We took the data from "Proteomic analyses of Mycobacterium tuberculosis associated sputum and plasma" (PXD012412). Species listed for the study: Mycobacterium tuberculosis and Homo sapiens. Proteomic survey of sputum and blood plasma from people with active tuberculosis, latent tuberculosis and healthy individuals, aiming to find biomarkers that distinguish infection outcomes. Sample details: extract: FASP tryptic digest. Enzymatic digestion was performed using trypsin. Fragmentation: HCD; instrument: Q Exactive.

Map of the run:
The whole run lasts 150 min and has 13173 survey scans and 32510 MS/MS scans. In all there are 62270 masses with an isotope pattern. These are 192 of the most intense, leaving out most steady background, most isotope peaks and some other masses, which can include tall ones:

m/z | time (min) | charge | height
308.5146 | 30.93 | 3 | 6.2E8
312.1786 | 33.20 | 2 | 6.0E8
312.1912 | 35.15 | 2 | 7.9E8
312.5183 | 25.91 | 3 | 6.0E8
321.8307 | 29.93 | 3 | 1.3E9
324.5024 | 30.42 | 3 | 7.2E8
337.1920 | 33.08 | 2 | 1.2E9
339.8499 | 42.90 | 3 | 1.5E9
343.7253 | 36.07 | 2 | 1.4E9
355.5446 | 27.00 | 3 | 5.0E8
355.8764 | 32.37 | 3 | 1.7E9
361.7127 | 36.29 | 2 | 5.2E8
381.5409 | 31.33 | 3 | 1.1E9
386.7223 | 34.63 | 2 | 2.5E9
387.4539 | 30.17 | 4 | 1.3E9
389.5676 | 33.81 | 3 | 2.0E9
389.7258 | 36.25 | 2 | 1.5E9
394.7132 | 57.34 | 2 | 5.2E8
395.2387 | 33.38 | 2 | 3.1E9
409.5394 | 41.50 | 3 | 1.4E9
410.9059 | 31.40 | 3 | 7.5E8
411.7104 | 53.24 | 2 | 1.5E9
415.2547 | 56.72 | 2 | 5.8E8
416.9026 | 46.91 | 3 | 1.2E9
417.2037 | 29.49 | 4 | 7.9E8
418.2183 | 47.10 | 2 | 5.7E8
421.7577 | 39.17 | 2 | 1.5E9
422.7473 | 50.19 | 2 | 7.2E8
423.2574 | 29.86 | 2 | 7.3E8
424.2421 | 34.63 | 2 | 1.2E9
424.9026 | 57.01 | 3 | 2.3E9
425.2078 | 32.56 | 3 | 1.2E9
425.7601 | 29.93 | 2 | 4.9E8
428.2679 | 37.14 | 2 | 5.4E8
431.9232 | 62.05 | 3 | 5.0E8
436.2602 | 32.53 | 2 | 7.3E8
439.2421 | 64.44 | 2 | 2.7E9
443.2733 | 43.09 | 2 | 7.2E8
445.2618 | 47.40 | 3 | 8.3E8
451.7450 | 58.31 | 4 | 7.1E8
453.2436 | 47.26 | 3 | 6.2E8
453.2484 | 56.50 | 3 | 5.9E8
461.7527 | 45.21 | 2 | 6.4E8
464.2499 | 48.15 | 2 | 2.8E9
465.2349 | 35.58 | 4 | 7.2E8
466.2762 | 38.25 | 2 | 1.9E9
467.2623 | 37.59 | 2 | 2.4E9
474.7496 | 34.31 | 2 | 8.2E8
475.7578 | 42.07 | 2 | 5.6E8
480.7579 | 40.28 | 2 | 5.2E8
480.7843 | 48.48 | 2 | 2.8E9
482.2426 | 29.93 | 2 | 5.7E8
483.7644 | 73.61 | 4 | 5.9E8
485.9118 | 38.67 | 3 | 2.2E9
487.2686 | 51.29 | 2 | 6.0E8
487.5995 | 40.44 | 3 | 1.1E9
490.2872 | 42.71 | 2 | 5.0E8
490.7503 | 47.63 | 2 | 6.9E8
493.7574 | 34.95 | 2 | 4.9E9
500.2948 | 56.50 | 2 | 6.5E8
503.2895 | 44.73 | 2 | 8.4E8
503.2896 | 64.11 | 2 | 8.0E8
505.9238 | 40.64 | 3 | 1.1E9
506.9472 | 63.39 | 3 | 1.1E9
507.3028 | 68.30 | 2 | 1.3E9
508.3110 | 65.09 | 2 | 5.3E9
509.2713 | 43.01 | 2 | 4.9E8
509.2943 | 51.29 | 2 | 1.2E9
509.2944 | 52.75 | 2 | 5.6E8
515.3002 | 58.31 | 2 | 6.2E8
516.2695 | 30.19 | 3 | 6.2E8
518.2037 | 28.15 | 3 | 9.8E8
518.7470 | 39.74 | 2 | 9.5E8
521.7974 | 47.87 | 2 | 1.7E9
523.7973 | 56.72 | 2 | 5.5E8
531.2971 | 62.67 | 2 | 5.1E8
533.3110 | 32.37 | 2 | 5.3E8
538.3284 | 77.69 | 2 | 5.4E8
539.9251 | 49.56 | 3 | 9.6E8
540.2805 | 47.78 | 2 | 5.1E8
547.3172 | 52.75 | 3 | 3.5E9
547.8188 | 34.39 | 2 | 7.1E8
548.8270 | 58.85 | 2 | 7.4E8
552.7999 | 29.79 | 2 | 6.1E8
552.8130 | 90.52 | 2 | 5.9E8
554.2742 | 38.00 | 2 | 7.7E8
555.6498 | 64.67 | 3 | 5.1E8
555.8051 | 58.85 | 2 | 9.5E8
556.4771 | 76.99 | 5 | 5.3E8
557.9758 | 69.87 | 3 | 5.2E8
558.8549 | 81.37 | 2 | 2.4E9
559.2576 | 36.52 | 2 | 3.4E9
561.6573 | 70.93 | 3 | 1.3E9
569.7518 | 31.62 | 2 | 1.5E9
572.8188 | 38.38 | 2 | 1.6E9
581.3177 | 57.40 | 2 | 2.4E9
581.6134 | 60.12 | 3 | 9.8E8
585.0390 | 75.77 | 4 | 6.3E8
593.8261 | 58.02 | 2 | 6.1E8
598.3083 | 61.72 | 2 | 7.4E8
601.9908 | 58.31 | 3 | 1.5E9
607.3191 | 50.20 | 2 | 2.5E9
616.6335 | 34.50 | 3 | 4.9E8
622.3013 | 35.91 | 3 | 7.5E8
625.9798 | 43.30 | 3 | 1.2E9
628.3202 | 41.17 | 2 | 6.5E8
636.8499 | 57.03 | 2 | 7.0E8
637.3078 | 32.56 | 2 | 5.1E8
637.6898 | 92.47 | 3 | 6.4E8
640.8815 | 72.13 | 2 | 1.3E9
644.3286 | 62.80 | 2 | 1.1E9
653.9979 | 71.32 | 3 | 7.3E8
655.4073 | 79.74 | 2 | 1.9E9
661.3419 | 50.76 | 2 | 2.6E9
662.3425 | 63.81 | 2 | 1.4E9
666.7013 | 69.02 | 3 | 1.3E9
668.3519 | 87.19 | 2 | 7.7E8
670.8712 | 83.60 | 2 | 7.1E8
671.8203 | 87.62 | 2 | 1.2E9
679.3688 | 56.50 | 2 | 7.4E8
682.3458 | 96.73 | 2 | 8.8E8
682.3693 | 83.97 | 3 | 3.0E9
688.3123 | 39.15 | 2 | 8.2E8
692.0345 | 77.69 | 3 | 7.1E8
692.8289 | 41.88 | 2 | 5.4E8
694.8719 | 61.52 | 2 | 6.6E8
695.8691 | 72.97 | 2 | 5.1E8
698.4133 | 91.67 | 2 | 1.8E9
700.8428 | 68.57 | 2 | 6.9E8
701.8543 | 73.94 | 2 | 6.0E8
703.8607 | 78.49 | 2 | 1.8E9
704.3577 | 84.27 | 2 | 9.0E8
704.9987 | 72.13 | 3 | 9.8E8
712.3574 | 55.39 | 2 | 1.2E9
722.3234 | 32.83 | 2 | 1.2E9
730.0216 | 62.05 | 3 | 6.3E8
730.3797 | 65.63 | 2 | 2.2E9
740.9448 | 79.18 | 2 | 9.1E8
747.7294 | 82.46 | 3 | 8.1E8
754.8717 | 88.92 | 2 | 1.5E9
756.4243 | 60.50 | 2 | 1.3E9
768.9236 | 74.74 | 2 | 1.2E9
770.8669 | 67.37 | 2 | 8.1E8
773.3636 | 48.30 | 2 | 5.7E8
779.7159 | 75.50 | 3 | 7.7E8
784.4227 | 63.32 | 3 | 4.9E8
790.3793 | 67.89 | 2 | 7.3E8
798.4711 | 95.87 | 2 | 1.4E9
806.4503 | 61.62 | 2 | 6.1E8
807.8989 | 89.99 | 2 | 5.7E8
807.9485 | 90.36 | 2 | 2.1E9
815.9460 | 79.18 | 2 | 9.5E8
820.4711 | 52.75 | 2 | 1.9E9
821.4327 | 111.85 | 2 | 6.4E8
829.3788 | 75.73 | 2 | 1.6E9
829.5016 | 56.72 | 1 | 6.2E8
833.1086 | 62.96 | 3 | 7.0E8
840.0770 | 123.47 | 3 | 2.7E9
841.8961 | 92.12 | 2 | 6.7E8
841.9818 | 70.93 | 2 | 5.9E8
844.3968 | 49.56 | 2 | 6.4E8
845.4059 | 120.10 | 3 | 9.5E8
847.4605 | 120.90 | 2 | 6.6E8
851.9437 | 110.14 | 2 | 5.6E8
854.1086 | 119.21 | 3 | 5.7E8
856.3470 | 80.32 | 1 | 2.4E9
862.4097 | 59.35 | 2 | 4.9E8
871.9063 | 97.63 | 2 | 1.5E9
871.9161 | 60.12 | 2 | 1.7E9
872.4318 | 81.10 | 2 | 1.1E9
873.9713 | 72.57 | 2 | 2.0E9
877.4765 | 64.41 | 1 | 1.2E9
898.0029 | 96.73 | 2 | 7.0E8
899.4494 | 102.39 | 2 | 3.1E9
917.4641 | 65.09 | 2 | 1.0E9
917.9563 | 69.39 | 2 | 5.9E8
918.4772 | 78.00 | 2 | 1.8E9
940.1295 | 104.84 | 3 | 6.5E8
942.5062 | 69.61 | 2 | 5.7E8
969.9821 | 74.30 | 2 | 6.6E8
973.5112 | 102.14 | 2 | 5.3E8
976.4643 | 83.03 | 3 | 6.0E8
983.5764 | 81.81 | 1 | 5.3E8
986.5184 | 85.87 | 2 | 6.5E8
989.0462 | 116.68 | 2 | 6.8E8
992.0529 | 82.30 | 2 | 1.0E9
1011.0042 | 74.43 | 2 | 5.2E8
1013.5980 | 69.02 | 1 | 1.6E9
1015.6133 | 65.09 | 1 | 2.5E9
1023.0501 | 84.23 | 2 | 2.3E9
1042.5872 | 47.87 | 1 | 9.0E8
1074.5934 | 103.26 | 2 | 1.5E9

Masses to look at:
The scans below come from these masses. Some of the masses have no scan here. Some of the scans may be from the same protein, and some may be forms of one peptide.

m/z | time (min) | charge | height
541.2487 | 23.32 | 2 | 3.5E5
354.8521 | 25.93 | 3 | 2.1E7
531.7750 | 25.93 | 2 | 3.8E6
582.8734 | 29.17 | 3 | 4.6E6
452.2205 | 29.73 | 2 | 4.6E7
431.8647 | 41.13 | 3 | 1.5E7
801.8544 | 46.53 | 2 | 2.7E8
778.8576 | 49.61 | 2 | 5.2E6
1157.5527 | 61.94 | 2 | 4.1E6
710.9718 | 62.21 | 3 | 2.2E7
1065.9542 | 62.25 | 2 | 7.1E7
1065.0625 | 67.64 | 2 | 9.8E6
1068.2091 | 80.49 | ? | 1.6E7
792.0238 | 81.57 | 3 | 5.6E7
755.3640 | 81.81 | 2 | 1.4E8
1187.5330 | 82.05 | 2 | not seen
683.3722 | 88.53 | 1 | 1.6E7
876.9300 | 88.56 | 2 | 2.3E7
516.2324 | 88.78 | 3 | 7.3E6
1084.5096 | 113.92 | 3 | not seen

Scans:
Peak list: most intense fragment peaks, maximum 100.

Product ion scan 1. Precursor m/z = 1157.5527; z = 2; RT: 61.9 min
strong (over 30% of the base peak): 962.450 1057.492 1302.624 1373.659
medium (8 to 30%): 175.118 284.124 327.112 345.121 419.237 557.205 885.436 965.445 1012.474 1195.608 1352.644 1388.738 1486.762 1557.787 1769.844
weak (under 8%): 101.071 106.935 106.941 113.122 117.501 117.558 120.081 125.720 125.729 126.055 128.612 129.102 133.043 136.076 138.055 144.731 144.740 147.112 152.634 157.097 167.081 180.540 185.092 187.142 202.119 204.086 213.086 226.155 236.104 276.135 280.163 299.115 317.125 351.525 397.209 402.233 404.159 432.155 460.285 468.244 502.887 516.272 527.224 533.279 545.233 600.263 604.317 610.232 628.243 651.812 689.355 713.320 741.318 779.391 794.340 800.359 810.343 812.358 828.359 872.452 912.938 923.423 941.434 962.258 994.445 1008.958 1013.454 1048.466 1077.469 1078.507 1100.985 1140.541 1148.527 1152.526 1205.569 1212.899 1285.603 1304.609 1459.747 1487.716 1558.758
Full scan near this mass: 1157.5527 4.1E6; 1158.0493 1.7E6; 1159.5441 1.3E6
Candidate peptides: {"LSPSC(+57.02)PDALAPKDPC(+57.02)TANPFR": "99%"}
Source protein: Mucin-5B (MUC5B, Q9HC84) (or a close relative)
Matched peaks:
962.45 → y8
1302.62 → y11
1057.49 → y19²⁺
1373.66 → y12
327.11 → internal PSC(+57.02)-H2O
885.44 → y16²⁺
345.12 → internal PSC(+57.02)
1769.84 → y16
1352.64 → b13
1557.79 → y14
965.45 → y17²⁺
1012.47 → b10
1486.76 → y13
175.12 → y1
419.24 → y3
284.12 → internal PDA
1077.47 → y9
133.04 → imm. C(cam)
185.09 → internal SP
1100.99 → y20²⁺
468.24 → internal PDALA
533.28 → y4
994.45 → b10-H2O
545.23 → b5
941.43 → b9
397.21 → internal PDAL
651.81 → y11²⁺
779.39 → y14²⁺
120.08 → imm. F
1205.57 → y10
527.22 → b5-H2O
604.32 → y5
1148.53 → precursor-H2O²⁺
810.34 → b8-H2O
828.36 → b8
800.36 → a8
923.42 → b9-H2O
1008.96 → y18²⁺
1285.60 → y11-NH3
432.16 → internal SPSC(+57.02)
1048.47 → y19-H2O²⁺
167.08 → internal SP-H2O
157.10 → internal SP-CO
226.16 → internal PK
280.16 → b3-H2O
213.09 → internal PD

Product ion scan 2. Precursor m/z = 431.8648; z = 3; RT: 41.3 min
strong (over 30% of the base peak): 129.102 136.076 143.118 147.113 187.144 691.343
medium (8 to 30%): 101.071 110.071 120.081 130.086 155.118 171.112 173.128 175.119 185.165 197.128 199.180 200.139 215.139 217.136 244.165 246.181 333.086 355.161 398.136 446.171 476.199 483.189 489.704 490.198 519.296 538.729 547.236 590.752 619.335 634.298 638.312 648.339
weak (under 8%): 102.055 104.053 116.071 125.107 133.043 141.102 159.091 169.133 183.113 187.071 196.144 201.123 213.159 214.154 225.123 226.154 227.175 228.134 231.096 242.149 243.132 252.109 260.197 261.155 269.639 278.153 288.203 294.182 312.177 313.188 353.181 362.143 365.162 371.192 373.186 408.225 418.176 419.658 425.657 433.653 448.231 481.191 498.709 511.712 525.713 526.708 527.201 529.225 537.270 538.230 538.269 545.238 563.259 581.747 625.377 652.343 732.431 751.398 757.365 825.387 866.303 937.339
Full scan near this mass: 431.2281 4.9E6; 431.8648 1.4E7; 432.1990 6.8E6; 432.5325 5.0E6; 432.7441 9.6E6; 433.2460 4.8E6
Relative to scan 1, the neutral mass is about 1020.52 Da lighter. Recurring here: that scan's b5. Moved by the same mass, divided by the ion's charge: that scan's y18²⁺ to 498.71 (y9²⁺ here), y19²⁺ to 547.24 (y10²⁺ here).
Candidate peptides: {"LSPSC(+57.02)PDALAPK and a calcium ion in place of two protons (+37.947 Da), position not fixed by the fragments": "90%"}
Source protein: Mucin-5B (MUC5B, Q9HC84) (or a close relative)
Matched peaks:
129.10 → y1-H2O
147.11 → y1
244.17 → y2
130.09 → y1-NH3
173.13 → a2
547.24 → y10²⁺
490.20 → y9-NH3²⁺
590.75 → y11²⁺
538.73 → y10-H2O²⁺ isotope
489.70 → y9-H2O²⁺
133.04 → imm. C(cam)
538.23 → y10-H2O²⁺
581.75 → y11-H2O²⁺
201.12 → b2
226.15 → y2-H2O
498.71 → y9²⁺
545.24 → b5
183.11 → b2-H2O
365.16 → y10³⁺
866.30 → b8

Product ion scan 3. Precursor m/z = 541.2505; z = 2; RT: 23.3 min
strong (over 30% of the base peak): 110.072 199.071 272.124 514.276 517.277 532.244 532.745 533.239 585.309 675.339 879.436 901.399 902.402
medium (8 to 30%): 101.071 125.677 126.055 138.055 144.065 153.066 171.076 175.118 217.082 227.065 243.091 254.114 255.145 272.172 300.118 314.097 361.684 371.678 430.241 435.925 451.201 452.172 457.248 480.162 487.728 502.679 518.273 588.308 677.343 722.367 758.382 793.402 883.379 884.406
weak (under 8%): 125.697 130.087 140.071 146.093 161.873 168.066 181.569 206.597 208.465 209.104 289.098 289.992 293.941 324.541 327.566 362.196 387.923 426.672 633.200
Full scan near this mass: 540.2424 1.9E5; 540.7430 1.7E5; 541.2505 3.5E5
Candidate peptides: {"QC(+57.02)AHAGGQPR": "99%"}
Source protein: Mucin-5B (MUC5B, Q9HC84)
Matched peaks:
532.75 → precursor-NH3²⁺
585.31 → y6
514.28 → y5
532.24 → precursor-H2O²⁺
110.07 → imm. H
175.12 → y1
722.37 → y7
272.17 → y2
255.15 → y2-NH3
793.40 → y8
480.16 → b4-NH3
101.07 → a1
361.68 → y7²⁺
457.25 → y4
289.10 → b2

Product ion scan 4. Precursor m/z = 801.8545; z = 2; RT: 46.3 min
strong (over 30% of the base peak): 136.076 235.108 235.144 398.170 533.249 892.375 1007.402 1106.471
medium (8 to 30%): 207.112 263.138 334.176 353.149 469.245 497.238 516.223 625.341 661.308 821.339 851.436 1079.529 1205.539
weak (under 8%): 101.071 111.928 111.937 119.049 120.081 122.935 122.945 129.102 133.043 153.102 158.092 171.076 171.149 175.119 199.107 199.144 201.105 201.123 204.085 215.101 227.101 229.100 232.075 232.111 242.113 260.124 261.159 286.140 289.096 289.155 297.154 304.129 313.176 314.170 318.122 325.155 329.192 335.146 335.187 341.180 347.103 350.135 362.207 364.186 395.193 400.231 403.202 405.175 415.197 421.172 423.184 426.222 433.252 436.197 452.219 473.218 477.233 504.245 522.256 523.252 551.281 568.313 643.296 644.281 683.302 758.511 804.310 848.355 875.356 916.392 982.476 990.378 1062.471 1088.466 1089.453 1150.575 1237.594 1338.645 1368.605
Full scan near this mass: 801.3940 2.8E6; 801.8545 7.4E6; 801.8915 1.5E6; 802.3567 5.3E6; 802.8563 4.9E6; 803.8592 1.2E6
Candidate peptides: {"YAYVVDAC(+57.02)QPTC(+57.02)R": "99%"}
Source protein: Mucin-5B (MUC5B, Q9HC84)
Matched peaks:
136.08 → imm. Y
1106.47 → y9
1007.40 → y8
235.11 → b2
398.17 → b3
892.38 → y7
235.14 → internal YV-CO
533.25 → y4
207.11 → a2
263.14 → internal YV
821.34 → y6
1205.54 → y10
334.18 → internal AYV
516.22 → y4-NH3
469.25 → a4
661.31 → y5
497.24 → b4
175.12 → y1
1368.61 → y11
644.28 → y5-NH3
362.21 → internal YVV
335.15 → y2
171.15 → internal VV-CO
133.04 → imm. C(cam)
318.12 → y2-NH3
990.38 → y8-NH3
289.10 → internal C(+57.02)Q
199.14 → internal VV
1089.45 → y9-NH3
477.23 → internal YVVD
314.17 → internal VVD
643.30 → y5-H2O
286.14 → internal VDA
436.20 → y3
232.08 → internal AC(+57.02)
1088.47 → y9-H2O
804.31 → y6-NH3
215.10 → internal VD
347.10 → internal DAC(+57.02)
875.36 → y7-NH3
199.11 → internal PT
101.07 → imm. Q
158.09 → y1-NH3

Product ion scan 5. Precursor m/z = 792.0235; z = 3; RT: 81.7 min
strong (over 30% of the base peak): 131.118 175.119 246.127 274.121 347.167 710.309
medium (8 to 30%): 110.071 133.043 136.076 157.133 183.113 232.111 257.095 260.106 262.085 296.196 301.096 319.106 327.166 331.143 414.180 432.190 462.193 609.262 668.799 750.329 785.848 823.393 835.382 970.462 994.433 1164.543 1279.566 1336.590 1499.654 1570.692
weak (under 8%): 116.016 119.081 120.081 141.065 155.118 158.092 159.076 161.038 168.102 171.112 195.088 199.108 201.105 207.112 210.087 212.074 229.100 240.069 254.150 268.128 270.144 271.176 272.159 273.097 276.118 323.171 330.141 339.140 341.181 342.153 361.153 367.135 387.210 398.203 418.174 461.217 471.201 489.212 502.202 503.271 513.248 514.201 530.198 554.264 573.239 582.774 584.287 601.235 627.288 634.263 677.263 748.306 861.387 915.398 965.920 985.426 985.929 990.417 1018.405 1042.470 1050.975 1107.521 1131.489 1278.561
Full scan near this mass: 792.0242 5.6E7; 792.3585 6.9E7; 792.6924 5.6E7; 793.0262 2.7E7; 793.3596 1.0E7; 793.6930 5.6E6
Candidate peptides: {"LC(+57.02)LGTC(+57.02)VAYGDGHFITFDGDR": "99%"}
Source protein: Mucin-5B (MUC5B, Q9HC84)
Matched peaks:
274.12 → b2
347.17 → y3
246.13 → a2
710.31 → y6
175.12 → y1
970.46 → y8
133.04 → imm. C(cam)
1336.59 → y12
823.39 → y7
331.14 → internal C(+57.02)LG
1164.54 → y10
785.85 → y14²⁺
232.11 → internal C(+57.02)V-CO
301.10 → internal GTC(+57.02)-H2O
750.33 → y13²⁺
1499.65 → y13
1570.69 → y14
319.11 → internal GTC(+57.02)
110.07 → imm. H
136.08 → imm. Y
260.11 → internal C(+57.02)V
609.26 → y5
668.80 → y12²⁺
994.43 → y18²⁺
462.19 → y4
432.19 → internal C(+57.02)LGT
262.09 → internal TC(+57.02)
1279.57 → y11
835.38 → y15²⁺
915.40 → y16²⁺
1050.98 → y19²⁺
1107.52 → y9
195.09 → internal GH
418.17 → internal GTC(+57.02)V
985.93 → y18-H2O²⁺ isotope
158.09 → y1-NH3
361.15 → internal TC(+57.02)V
582.77 → y10²⁺
554.26 → y9²⁺
387.21 → b3
120.08 → imm. F
985.43 → y18-H2O²⁺
171.11 → internal LG
342.15 → internal GHF
159.08 → internal GT
272.16 → internal LGT
254.15 → internal LGT-H2O
965.92 → y17²⁺
1042.47 → y19-NH3²⁺
141.07 → internal GT-H2O
367.14 → internal GDGH
330.14 → y3-NH3

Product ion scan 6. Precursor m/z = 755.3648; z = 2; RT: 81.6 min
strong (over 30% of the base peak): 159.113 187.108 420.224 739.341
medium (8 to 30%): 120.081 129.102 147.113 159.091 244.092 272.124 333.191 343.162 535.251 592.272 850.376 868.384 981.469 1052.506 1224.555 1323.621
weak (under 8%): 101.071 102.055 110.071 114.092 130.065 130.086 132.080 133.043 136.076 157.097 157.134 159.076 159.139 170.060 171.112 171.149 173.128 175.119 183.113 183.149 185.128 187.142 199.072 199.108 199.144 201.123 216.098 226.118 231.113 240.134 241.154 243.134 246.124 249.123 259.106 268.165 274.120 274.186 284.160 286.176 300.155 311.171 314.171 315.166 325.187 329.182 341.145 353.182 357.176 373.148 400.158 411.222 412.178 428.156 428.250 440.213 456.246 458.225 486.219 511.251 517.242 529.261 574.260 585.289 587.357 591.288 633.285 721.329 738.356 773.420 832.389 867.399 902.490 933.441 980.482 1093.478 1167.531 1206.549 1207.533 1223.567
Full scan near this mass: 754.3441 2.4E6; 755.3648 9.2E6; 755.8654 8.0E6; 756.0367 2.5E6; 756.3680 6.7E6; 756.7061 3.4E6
Candidate peptides: {"SVVGDALEFGN(+0.98)SWK": "99%"}
Source protein: Mucin-5B (MUC5B, Q9HC84)
Matched peaks:
159.11 → a2
187.11 → b2
420.22 → y3
739.34 → y6
592.27 → y5
868.38 → y7
1224.56 → y11
272.12 → internal VGD
981.47 → y8
333.19 → y2
535.25 → y4
159.09 → imm. W
1052.51 → y9
147.11 → y1
120.08 → imm. F
129.10 → y1-H2O
1323.62 → y12
244.09 → internal GDA
850.38 → y7-H2O
343.16 → internal VGDA
1167.53 → y10
440.21 → b5-H2O
286.18 → b3
130.09 → y1-NH3
357.18 → internal GDAL
1206.55 → y11-H2O
185.13 → internal AL
511.25 → b6-H2O
157.10 → internal VG
268.17 → b3-H2O
171.15 → internal VV-CO
458.23 → b5
243.13 → internal LE
721.33 → y6-H2O
574.26 → y5-H2O
314.17 → internal ALE
274.12 → internal SW
157.13 → internal AL-CO
300.16 → internal DAL
199.14 → internal VV
102.06 → imm. E
517.24 → y4-H2O
246.12 → internal SW-CO
529.26 → b6
1207.53 → y11-NH3
325.19 → b4-H2O

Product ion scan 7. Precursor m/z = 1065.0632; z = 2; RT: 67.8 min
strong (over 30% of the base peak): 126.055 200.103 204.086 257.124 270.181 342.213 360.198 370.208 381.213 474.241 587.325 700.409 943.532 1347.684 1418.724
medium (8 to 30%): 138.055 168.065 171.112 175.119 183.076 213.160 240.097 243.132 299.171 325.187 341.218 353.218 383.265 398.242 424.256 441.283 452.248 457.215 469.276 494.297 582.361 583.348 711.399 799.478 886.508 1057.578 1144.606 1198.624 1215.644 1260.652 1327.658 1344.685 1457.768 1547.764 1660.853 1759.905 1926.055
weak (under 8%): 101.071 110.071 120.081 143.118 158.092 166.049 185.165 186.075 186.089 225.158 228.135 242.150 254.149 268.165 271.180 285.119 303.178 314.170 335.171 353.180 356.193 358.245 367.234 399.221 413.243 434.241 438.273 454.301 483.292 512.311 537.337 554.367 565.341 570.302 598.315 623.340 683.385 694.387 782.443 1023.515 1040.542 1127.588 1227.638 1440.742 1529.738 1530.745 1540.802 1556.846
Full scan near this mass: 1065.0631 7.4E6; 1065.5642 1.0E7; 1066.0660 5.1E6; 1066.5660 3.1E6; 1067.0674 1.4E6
Candidate peptides: {"AQGLVLEASN(+203.08)GSVLINGQR": "75%", "AQGLVLEAS(+203.08)NGSVLINGQR": "15%"}
Source protein: Mucin-5B (MUC5B, Q9HC84)
Matched peaks, taking the likeliest candidate:
257.12 → b3
474.24 → y4
700.41 → y6
943.53 → y9
200.10 → b2
342.21 → a4
587.33 → y5
370.21 → b4
270.18 → internal GLV
1347.68 → y11
1418.72 → y12
360.20 → y3
175.12 → y1
1660.85 → y14
1547.76 → y13
469.28 → b5
299.17 → internal QGL
441.28 → a5
341.22 → internal LIN
799.48 → y7
886.51 → y8
171.11 → internal GL
1260.65 → y10
183.08 → b2-NH3
213.16 → internal LV
457.22 → y4-NH3
452.25 → b5-NH3
1759.91 → y15
240.10 → b3-NH3
398.24 → internal QGLV
243.13 → internal LE
582.36 → b6
711.40 → b7
383.27 → internal GLVL
185.17 → internal LV-CO
314.17 → internal LEA
683.39 → y6-NH3
101.07 → imm. Q
353.18 → b4-NH3
782.44 → b8
554.37 → a6
303.18 → y2
143.12 → internal GL-CO
1530.75 → y13-NH3
228.14 → internal IN
158.09 → y1-NH3
570.30 → y5-NH3

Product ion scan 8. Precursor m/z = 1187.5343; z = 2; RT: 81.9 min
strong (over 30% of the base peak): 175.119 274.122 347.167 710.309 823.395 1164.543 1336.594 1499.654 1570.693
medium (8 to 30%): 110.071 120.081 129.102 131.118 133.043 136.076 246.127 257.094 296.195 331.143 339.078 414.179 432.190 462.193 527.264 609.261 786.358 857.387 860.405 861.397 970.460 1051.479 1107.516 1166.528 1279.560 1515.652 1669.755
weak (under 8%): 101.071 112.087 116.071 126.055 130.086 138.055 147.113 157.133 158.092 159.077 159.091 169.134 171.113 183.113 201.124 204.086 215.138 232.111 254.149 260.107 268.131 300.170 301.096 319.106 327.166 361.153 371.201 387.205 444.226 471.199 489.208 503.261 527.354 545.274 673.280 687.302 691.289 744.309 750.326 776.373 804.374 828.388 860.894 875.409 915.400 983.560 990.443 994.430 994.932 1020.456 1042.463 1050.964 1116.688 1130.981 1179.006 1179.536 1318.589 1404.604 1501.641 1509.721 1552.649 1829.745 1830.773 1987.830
The same neutral mass as scan 5, at another charge and at about the same time. Shared peaks include that scan's y11, y12, y13, y13²⁺, y14, y16²⁺, y18²⁺ and y19²⁺.
Candidate peptides: {"LC(+57.02)LGTC(+57.02)VAYGDGHFITFDGDR": "99%"}
Source protein: Mucin-5B (MUC5B, Q9HC84)
Matched peaks:
347.17 → y3
274.12 → b2
710.31 → y6
175.12 → y1
1164.54 → y10
1336.59 → y12
1570.69 → y14
1499.65 → y13
823.40 → y7
970.46 → y8
609.26 → y5
462.19 → y4
331.14 → internal C(+57.02)LG
246.13 → a2
133.04 → imm. C(cam)
1279.56 → y11
136.08 → imm. Y
432.19 → internal C(+57.02)LGT
786.36 → b7-H2O
120.08 → imm. F
1107.52 → y9
110.07 → imm. H
1669.76 → y15
527.26 → b5-H2O
387.21 → b3
260.11 → internal C(+57.02)V
994.93 → y18²⁺ isotope
1179.01 → precursor-NH3²⁺
687.30 → b6-H2O
804.37 → b7
158.09 → y1-NH3
444.23 → b4
1404.60 → b13
361.15 → internal TC(+57.02)V
319.11 → internal GTC(+57.02)
301.10 → internal GTC(+57.02)-H2O
545.27 → b5
776.37 → a7
994.43 → y18²⁺
232.11 → internal C(+57.02)V-CO
1050.96 → y19²⁺
171.11 → internal LG
1020.46 → b9-H2O
215.14 → internal IT
750.33 → y13²⁺
1130.98 → y20²⁺
1318.59 → y12-H2O
159.08 → internal GT
915.40 → y16²⁺
875.41 → b8
112.09 → imm. R-NH3
1042.46 → y19-NH3²⁺

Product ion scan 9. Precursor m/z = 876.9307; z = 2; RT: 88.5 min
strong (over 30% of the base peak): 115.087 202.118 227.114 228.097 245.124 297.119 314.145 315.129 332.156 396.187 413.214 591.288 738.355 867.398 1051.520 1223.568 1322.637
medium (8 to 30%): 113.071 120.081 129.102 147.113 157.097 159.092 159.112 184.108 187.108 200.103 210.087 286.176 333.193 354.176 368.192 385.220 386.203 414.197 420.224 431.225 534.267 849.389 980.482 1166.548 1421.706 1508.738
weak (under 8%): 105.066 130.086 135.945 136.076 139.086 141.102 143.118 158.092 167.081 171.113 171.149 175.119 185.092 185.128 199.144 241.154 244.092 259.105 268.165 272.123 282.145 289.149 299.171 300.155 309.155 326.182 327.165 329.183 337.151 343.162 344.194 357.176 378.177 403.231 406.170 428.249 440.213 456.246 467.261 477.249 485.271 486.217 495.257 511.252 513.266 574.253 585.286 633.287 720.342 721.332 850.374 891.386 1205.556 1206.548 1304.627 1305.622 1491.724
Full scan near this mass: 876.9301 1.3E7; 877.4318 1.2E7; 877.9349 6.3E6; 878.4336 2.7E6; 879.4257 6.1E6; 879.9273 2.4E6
Relative to scan 6, the neutral mass is about 243.13 Da heavier. Recurring here: scan 6's y1, y2 and y3.
Candidate peptides: {"SR(+0.98)SVVGDALEFGNSWK": "90%"}
Source protein: Mucin-5B (MUC5B, Q9HC84)
Matched peaks:
1223.57 → y11
245.12 → b2
738.36 → y6
315.13 → b3-NH3
1322.64 → y12
228.10 → b2-NH3
314.15 → b3-H2O
332.16 → b3
591.29 → y5
413.21 → b4-H2O
227.11 → b2-H2O
867.40 → y7
1051.52 → y9
187.11 → internal SV
159.11 → internal SV-CO
1508.74 → y14
980.48 → y8
420.22 → y3
414.20 → b4-NH3
1166.55 → y10
534.27 → y4
333.19 → y2
157.10 → internal VG
147.11 → y1
159.09 → imm. W
431.23 → b4
286.18 → internal SVV
1421.71 → y13
129.10 → y1-H2O
120.08 → imm. F
849.39 → y7-H2O
1206.55 → y11-NH3
272.12 → internal VGD
721.33 → y6-NH3
513.27 → b5-NH3
244.09 → internal GDA
268.17 → internal SVV-H2O
130.09 → y1-NH3
1205.56 → y11-H2O
1305.62 → y12-H2O isotope
326.18 → internal R(+0.98)SV-H2O
850.37 → y7-NH3
357.18 → internal GDAL
403.23 → a4
343.16 → internal VGDA
185.13 → internal AL
171.15 → internal VV-CO
720.34 → y6-H2O
300.16 → internal DAL
1304.63 → y12-H2O
406.17 → internal FGNS
344.19 → internal R(+0.98)SV
259.11 → internal GNS
199.14 → internal VV

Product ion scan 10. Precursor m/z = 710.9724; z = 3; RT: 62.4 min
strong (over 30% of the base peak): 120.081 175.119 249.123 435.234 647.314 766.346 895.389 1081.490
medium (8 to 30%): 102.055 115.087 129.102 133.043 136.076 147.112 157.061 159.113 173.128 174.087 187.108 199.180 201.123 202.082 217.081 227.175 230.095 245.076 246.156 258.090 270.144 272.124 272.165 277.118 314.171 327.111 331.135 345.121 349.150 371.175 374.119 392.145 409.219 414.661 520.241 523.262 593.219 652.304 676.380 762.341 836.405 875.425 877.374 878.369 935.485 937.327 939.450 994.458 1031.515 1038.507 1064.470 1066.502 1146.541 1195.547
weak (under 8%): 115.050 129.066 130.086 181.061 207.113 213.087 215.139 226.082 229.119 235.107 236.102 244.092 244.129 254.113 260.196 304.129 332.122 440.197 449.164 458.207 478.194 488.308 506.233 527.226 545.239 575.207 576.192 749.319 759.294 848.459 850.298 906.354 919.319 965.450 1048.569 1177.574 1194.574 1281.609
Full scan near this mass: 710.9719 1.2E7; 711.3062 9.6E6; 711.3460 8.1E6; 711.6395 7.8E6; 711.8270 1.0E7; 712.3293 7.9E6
Candidate peptides: {"NSFEDPC(+57.02)SLSVENENYAR": "99%"}
Source protein: Mucin-5B (MUC5B, Q9HC84)
Matched peaks:
120.08 → imm. F
895.39 → y7
1081.49 → y9
766.35 → y6
175.12 → y1
245.08 → internal ED
523.26 → y4
994.46 → y8
202.08 → b2
593.22 → b5
258.09 → internal PC(+57.02)
174.09 → a2
217.08 → internal ED-CO
159.11 → internal SV-CO
349.15 → b3
652.30 → y5
878.37 → y7-NH3
133.04 → imm. C(cam)
246.16 → y2
136.08 → imm. Y
102.06 → imm. E
345.12 → internal PC(+57.02)S
327.11 → internal PC(+57.02)S-H2O
409.22 → y3
173.13 → internal SL-CO
877.37 → y7-H2O
201.12 → internal SL
937.33 → b8
230.10 → internal PC(+57.02)-CO
1064.47 → y9-NH3
187.11 → internal SV
207.11 → internal SF-CO
919.32 → b8-H2O
1281.61 → y11
226.08 → internal EN-H2O
478.19 → b4
235.11 → internal SF
244.09 → internal EN
575.21 → b5-H2O
545.24 → internal PC(+57.02)SLS
1194.57 → y10
213.09 → internal DP
506.23 → y4-NH3
850.30 → b7
749.32 → y6-NH3
576.19 → b5-NH3
332.12 → b3-NH3
458.21 → internal PC(+57.02)SL
229.12 → internal VE
Looks chimeric with: FEDGVLDPDYPR, 2+, precursor 711.83. Ions: b2 277.12, b3 392.15, y3 435.23, b4 449.16, y5 647.31, y6 762.34, y7 875.43, y9 1031.52, y10 1146.54

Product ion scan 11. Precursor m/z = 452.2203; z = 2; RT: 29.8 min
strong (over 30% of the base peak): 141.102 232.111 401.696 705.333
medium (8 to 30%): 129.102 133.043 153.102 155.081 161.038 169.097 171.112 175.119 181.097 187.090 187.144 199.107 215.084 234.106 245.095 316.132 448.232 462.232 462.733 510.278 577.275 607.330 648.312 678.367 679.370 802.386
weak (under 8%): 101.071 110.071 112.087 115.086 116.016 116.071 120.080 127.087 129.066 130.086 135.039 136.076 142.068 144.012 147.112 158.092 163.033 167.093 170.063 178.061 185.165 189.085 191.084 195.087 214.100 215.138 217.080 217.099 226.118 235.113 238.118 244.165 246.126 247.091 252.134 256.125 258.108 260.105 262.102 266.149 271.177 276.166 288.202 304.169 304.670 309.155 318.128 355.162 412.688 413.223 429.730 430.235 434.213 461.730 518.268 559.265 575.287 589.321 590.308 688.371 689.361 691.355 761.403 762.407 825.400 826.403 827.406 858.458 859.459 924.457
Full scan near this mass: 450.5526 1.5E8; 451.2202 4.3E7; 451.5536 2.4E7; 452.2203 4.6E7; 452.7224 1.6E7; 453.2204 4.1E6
Candidate peptides: {"TPGAEC(+57.02)LR": "99%"}
Source protein: Mucin-5B (MUC5B, Q9HC84)
Matched peaks:
705.33 → y6
401.70 → y7²⁺
648.31 → y5
171.11 → a2
175.12 → y1
133.04 → imm. C(cam)
181.10 → b2-H2O
577.28 → y4
802.39 → y7
448.23 → y3
199.11 → b2
226.12 → internal PGA
158.09 → y1-NH3
288.20 → y2
238.12 → b3-H2O
256.13 → b3
559.27 → y4-H2O
271.18 → y2-NH3
112.09 → imm. R-NH3
309.16 → b4-H2O
258.11 → internal GAE
355.16 → internal PGAE

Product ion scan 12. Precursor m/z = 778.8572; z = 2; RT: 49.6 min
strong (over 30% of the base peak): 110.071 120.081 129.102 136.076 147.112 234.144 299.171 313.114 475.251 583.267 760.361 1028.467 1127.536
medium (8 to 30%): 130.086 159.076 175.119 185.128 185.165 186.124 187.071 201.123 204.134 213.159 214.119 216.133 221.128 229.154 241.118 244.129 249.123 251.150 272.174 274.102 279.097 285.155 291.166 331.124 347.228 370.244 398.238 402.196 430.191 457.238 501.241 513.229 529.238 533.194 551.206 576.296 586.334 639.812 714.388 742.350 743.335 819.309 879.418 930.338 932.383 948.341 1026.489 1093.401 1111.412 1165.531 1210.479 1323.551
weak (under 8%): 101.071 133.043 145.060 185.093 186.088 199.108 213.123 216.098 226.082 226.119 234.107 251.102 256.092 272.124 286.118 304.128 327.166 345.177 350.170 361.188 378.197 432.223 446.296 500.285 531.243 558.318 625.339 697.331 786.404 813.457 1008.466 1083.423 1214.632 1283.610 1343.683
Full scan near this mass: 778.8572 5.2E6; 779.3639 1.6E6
Candidate peptides: {"YDLHGDC(+57.02)SYVLSK": "99%"}
Source protein: Mucin-5B (MUC5B, Q9HC84)
Matched peaks:
110.07 → imm. H
129.10 → y1-H2O
234.14 → y2
136.08 → imm. Y
583.27 → y10²⁺
1028.47 → y9
147.11 → y1
347.23 → y3
1210.48 → b10
130.09 → y1-NH3
1111.41 → b9
216.13 → y2-H2O
501.24 → a4
279.10 → b2
529.24 → b4
639.81 → y11²⁺
1093.40 → b9-H2O
948.34 → b8
1165.53 → y10
930.34 → b8-H2O
1083.42 → a9
251.10 → a2
350.17 → internal SYV
133.04 → imm. C(cam)
446.30 → y4

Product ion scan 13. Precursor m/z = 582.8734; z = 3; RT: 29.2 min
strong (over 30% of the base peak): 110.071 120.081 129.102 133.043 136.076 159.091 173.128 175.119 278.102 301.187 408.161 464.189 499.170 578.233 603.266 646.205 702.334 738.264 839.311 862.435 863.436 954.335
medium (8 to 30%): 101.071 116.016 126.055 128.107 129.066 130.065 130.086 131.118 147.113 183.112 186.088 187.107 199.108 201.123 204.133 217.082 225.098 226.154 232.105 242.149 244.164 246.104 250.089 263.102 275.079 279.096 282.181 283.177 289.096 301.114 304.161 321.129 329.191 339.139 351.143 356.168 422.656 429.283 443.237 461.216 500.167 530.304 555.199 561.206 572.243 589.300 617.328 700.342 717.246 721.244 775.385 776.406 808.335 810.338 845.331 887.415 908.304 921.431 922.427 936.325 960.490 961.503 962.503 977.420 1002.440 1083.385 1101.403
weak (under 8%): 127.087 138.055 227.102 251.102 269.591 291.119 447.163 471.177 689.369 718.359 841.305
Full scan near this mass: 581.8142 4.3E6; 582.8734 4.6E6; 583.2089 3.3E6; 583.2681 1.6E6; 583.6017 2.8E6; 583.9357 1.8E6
Candidate peptides: {"HSNC(+57.02)M(+15.99)FDTC(+57.02)NC(+57.02)ER": "99%"}
Source protein: Mucin-5B (MUC5B, Q9HC84)
Matched peaks:
120.08 → imm. F
110.07 → imm. H
839.31 → y6
738.26 → y5
578.23 → y4
175.12 → y1
499.17 → b4
646.21 → b5
133.04 → imm. C(cam)
954.34 → y7
464.19 → y3
250.09 → b4²⁺
936.33 → y7-H2O
225.10 → b2
561.21 → y4-NH3
339.14 → b3
304.16 → y2
908.30 → b7
1083.39 → y8-H2O
1101.40 → y8
321.13 → b3-H2O
721.24 → y5-NH3
447.16 → y3-NH3
471.18 → a4

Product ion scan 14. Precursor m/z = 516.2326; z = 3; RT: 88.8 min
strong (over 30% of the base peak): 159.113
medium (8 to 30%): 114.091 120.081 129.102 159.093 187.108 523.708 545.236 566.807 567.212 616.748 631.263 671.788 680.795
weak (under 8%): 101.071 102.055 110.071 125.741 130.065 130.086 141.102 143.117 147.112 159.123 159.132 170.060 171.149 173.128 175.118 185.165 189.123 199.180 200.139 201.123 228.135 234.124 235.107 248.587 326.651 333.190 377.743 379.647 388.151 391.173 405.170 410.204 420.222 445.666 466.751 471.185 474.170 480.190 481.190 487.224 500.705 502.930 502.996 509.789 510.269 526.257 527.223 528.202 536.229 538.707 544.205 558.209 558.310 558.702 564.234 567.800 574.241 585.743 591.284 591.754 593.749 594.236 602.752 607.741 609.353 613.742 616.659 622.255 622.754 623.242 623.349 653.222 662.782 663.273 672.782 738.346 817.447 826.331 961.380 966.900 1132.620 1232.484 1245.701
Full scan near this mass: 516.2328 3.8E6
Compared with scan 6, this peptide measures about 36.96 Da heavier. The peaks in common include scan 6's b2, y1, y2 and y3.
Candidate peptides: {"SVVGDALEFGNSWK plus a calcium ion in place of two protons (+37.947 Da), site not determined": "90%"}
Source protein: Mucin-5B (MUC5B, Q9HC84)
Matched peaks:
159.11 → a2
680.80 → y12²⁺
187.11 → b2
159.09 → imm. W
671.79 → y12-H2O²⁺
631.26 → y11²⁺
129.10 → y1-H2O
567.21 → b6
120.08 → imm. F
593.75 → y10-H2O²⁺
622.75 → y11-NH3²⁺
130.09 → y1-NH3
622.26 → y11-H2O²⁺
147.11 → y1
594.24 → y10-NH3²⁺
591.28 → y5
333.19 → y2
602.75 → y10²⁺
738.35 → y6
487.22 → y13³⁺
420.22 → y3
102.06 → imm. E
526.26 → y9²⁺

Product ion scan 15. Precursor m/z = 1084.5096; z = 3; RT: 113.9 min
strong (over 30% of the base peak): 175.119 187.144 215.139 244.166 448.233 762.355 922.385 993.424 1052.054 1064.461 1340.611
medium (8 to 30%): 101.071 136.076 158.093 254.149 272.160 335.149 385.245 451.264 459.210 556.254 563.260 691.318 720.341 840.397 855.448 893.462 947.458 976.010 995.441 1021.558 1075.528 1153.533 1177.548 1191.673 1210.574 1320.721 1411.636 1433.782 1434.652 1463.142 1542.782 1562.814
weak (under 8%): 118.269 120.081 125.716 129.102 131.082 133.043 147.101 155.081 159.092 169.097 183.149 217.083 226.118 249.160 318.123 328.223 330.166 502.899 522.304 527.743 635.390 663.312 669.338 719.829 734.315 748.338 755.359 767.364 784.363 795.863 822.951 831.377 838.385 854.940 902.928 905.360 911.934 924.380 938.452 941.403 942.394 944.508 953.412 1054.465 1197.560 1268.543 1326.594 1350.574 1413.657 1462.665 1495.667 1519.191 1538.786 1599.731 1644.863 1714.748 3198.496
Candidate peptides: {"TLLGPAFAEC(+57.02)H(+57.02)ALVDSTAYLAAC(+57.02)AQDLC(+57.02)R": "55%", "TLLGPAFAE(+57.02)C(+57.02)HALVDSTAYLAAC(+57.02)AQDLC(+57.02)R": "15%", "other": "30%"}
Source protein: Mucin-5B (MUC5B, Q9HC84), if the peptide is right
Matched peaks, taking the likeliest candidate:
1064.46 → y9
187.14 → a2
993.42 → y8
215.14 → b2
922.39 → y7
762.36 → y6
1340.61 → y11
175.12 → y1
448.23 → y3
1177.55 → y10
691.32 → y5
136.08 → imm. Y
563.26 → y4
335.15 → y2
1411.64 → y12
385.25 → b4
947.46 → b18-H2O²⁺
101.07 → imm. Q
158.09 → y1-NH3
1714.75 → y15
169.10 → internal PA
1599.73 → y14
120.08 → imm. F
1519.19 → y27²⁺
318.12 → y2-NH3
663.31 → b12²⁺
748.34 → y13-NH3²⁺
911.93 → b17-H2O²⁺
328.22 → b3
1462.67 → y26²⁺
905.36 → y7-NH3
133.04 → imm. C(cam)
226.12 → internal GPA
1495.67 → y13-NH3
155.08 → internal GP

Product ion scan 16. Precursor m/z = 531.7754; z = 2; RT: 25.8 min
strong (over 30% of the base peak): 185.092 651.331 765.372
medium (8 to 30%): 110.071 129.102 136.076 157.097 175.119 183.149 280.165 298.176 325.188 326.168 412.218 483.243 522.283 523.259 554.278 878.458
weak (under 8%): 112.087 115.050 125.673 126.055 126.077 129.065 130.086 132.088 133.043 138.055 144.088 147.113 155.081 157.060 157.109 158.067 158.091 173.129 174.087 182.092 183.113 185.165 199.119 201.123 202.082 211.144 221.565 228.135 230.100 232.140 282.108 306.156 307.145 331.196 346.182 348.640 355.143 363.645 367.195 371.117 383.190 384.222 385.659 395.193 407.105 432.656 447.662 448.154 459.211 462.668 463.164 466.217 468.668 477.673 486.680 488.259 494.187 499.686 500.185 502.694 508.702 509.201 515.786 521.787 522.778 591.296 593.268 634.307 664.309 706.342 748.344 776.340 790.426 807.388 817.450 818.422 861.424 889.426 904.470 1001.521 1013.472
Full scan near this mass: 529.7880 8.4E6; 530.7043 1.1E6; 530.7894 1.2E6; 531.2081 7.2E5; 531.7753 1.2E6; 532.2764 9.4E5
Candidate peptides: {"SPLNPAHNGR": "99%"}
Source protein: Mucin-5B (MUC5B, Q9HC84)
Matched peaks:
651.33 → y6
765.37 → y7
185.09 → b2
157.10 → a2
280.17 → b3-H2O
110.07 → imm. H
878.46 → y8
298.18 → b3
175.12 → y1
326.17 → y6²⁺
554.28 → y5
483.24 → y4
325.19 → internal PLN
183.15 → internal PL-CO
523.26 → precursor-NH3²⁺
412.22 → b4
488.26 → y9²⁺
211.14 → internal PL
346.18 → y3
383.19 → y7²⁺
112.09 → imm. R-NH3
157.11 → y1-H2O
748.34 → y7-NH3
634.31 → y6-NH3
232.14 → y2
466.22 → y4-NH3
228.14 → internal LN
158.09 → y1-NH3
384.22 → a4
861.42 → y8-NH3
395.19 → b4-NH3
306.16 → internal PAH

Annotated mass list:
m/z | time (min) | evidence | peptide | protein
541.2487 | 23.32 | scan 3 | QC(+57.02)AHAGGQPR | MUC5B
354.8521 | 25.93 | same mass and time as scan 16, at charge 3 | SPLNPAHNGR | MUC5B
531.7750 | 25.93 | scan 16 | SPLNPAHNGR | MUC5B
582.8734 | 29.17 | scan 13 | HSNC(+57.02)M(+15.99)FDTC(+57.02)NC(+57.02)ER | MUC5B
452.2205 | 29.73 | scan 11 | TPGAEC(+57.02)LR | MUC5B
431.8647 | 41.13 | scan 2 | LSPSC(+57.02)PDALAPK plus a calcium ion in place of two protons (+37.947 Da), site not determined | MUC5B (or a close relative)
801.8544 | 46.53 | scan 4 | YAYVVDAC(+57.02)QPTC(+57.02)R | MUC5B
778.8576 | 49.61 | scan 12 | YDLHGDC(+57.02)SYVLSK | MUC5B
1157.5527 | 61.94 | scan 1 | LSPSC(+57.02)PDALAPKDPC(+57.02)TANPFR | MUC5B (or a close relative)
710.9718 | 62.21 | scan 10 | NSFEDPC(+57.02)SLSVENENYAR | MUC5B
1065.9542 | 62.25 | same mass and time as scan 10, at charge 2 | NSFEDPC(+57.02)SLSVENENYAR | MUC5B
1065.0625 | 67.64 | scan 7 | AQGLVLEASN(+203.08)GSVLINGQR (site uncertain) | MUC5B
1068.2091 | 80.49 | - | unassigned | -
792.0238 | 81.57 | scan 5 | LC(+57.02)LGTC(+57.02)VAYGDGHFITFDGDR | MUC5B
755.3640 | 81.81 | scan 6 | SVVGDALEFGN(+0.98)SWK | MUC5B
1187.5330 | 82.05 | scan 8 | LC(+57.02)LGTC(+57.02)VAYGDGHFITFDGDR | MUC5B
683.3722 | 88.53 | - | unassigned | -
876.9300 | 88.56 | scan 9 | SR(+0.98)SVVGDALEFGNSWK | MUC5B
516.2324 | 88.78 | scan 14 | SVVGDALEFGNSWK with a calcium ion in place of two protons (+37.947 Da); the site is not settled | MUC5B
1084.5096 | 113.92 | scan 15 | TLLGPAFAEC(+57.02)H(+57.02)ALVDSTAYLAAC(+57.02)AQDLC(+57.02)R (uncertain) | MUC5B, if the peptide is right

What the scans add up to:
- Scans 1, 2, 3, 4, 5, 6, 7, 8, 9, 10, 11, 12, 13, 14 and 16: 13 peptides of Mucin-5B (MUC5B, Q9HC84). These scans cover residues 66-75, 136-154, 308-317, 441-453, 602-619, 645-657, 701-713, 810-817, 890-910 and 1041-1077 of its 5762 residues. 2 of the peptides could also come from a close relative. Scan 15 may belong here too.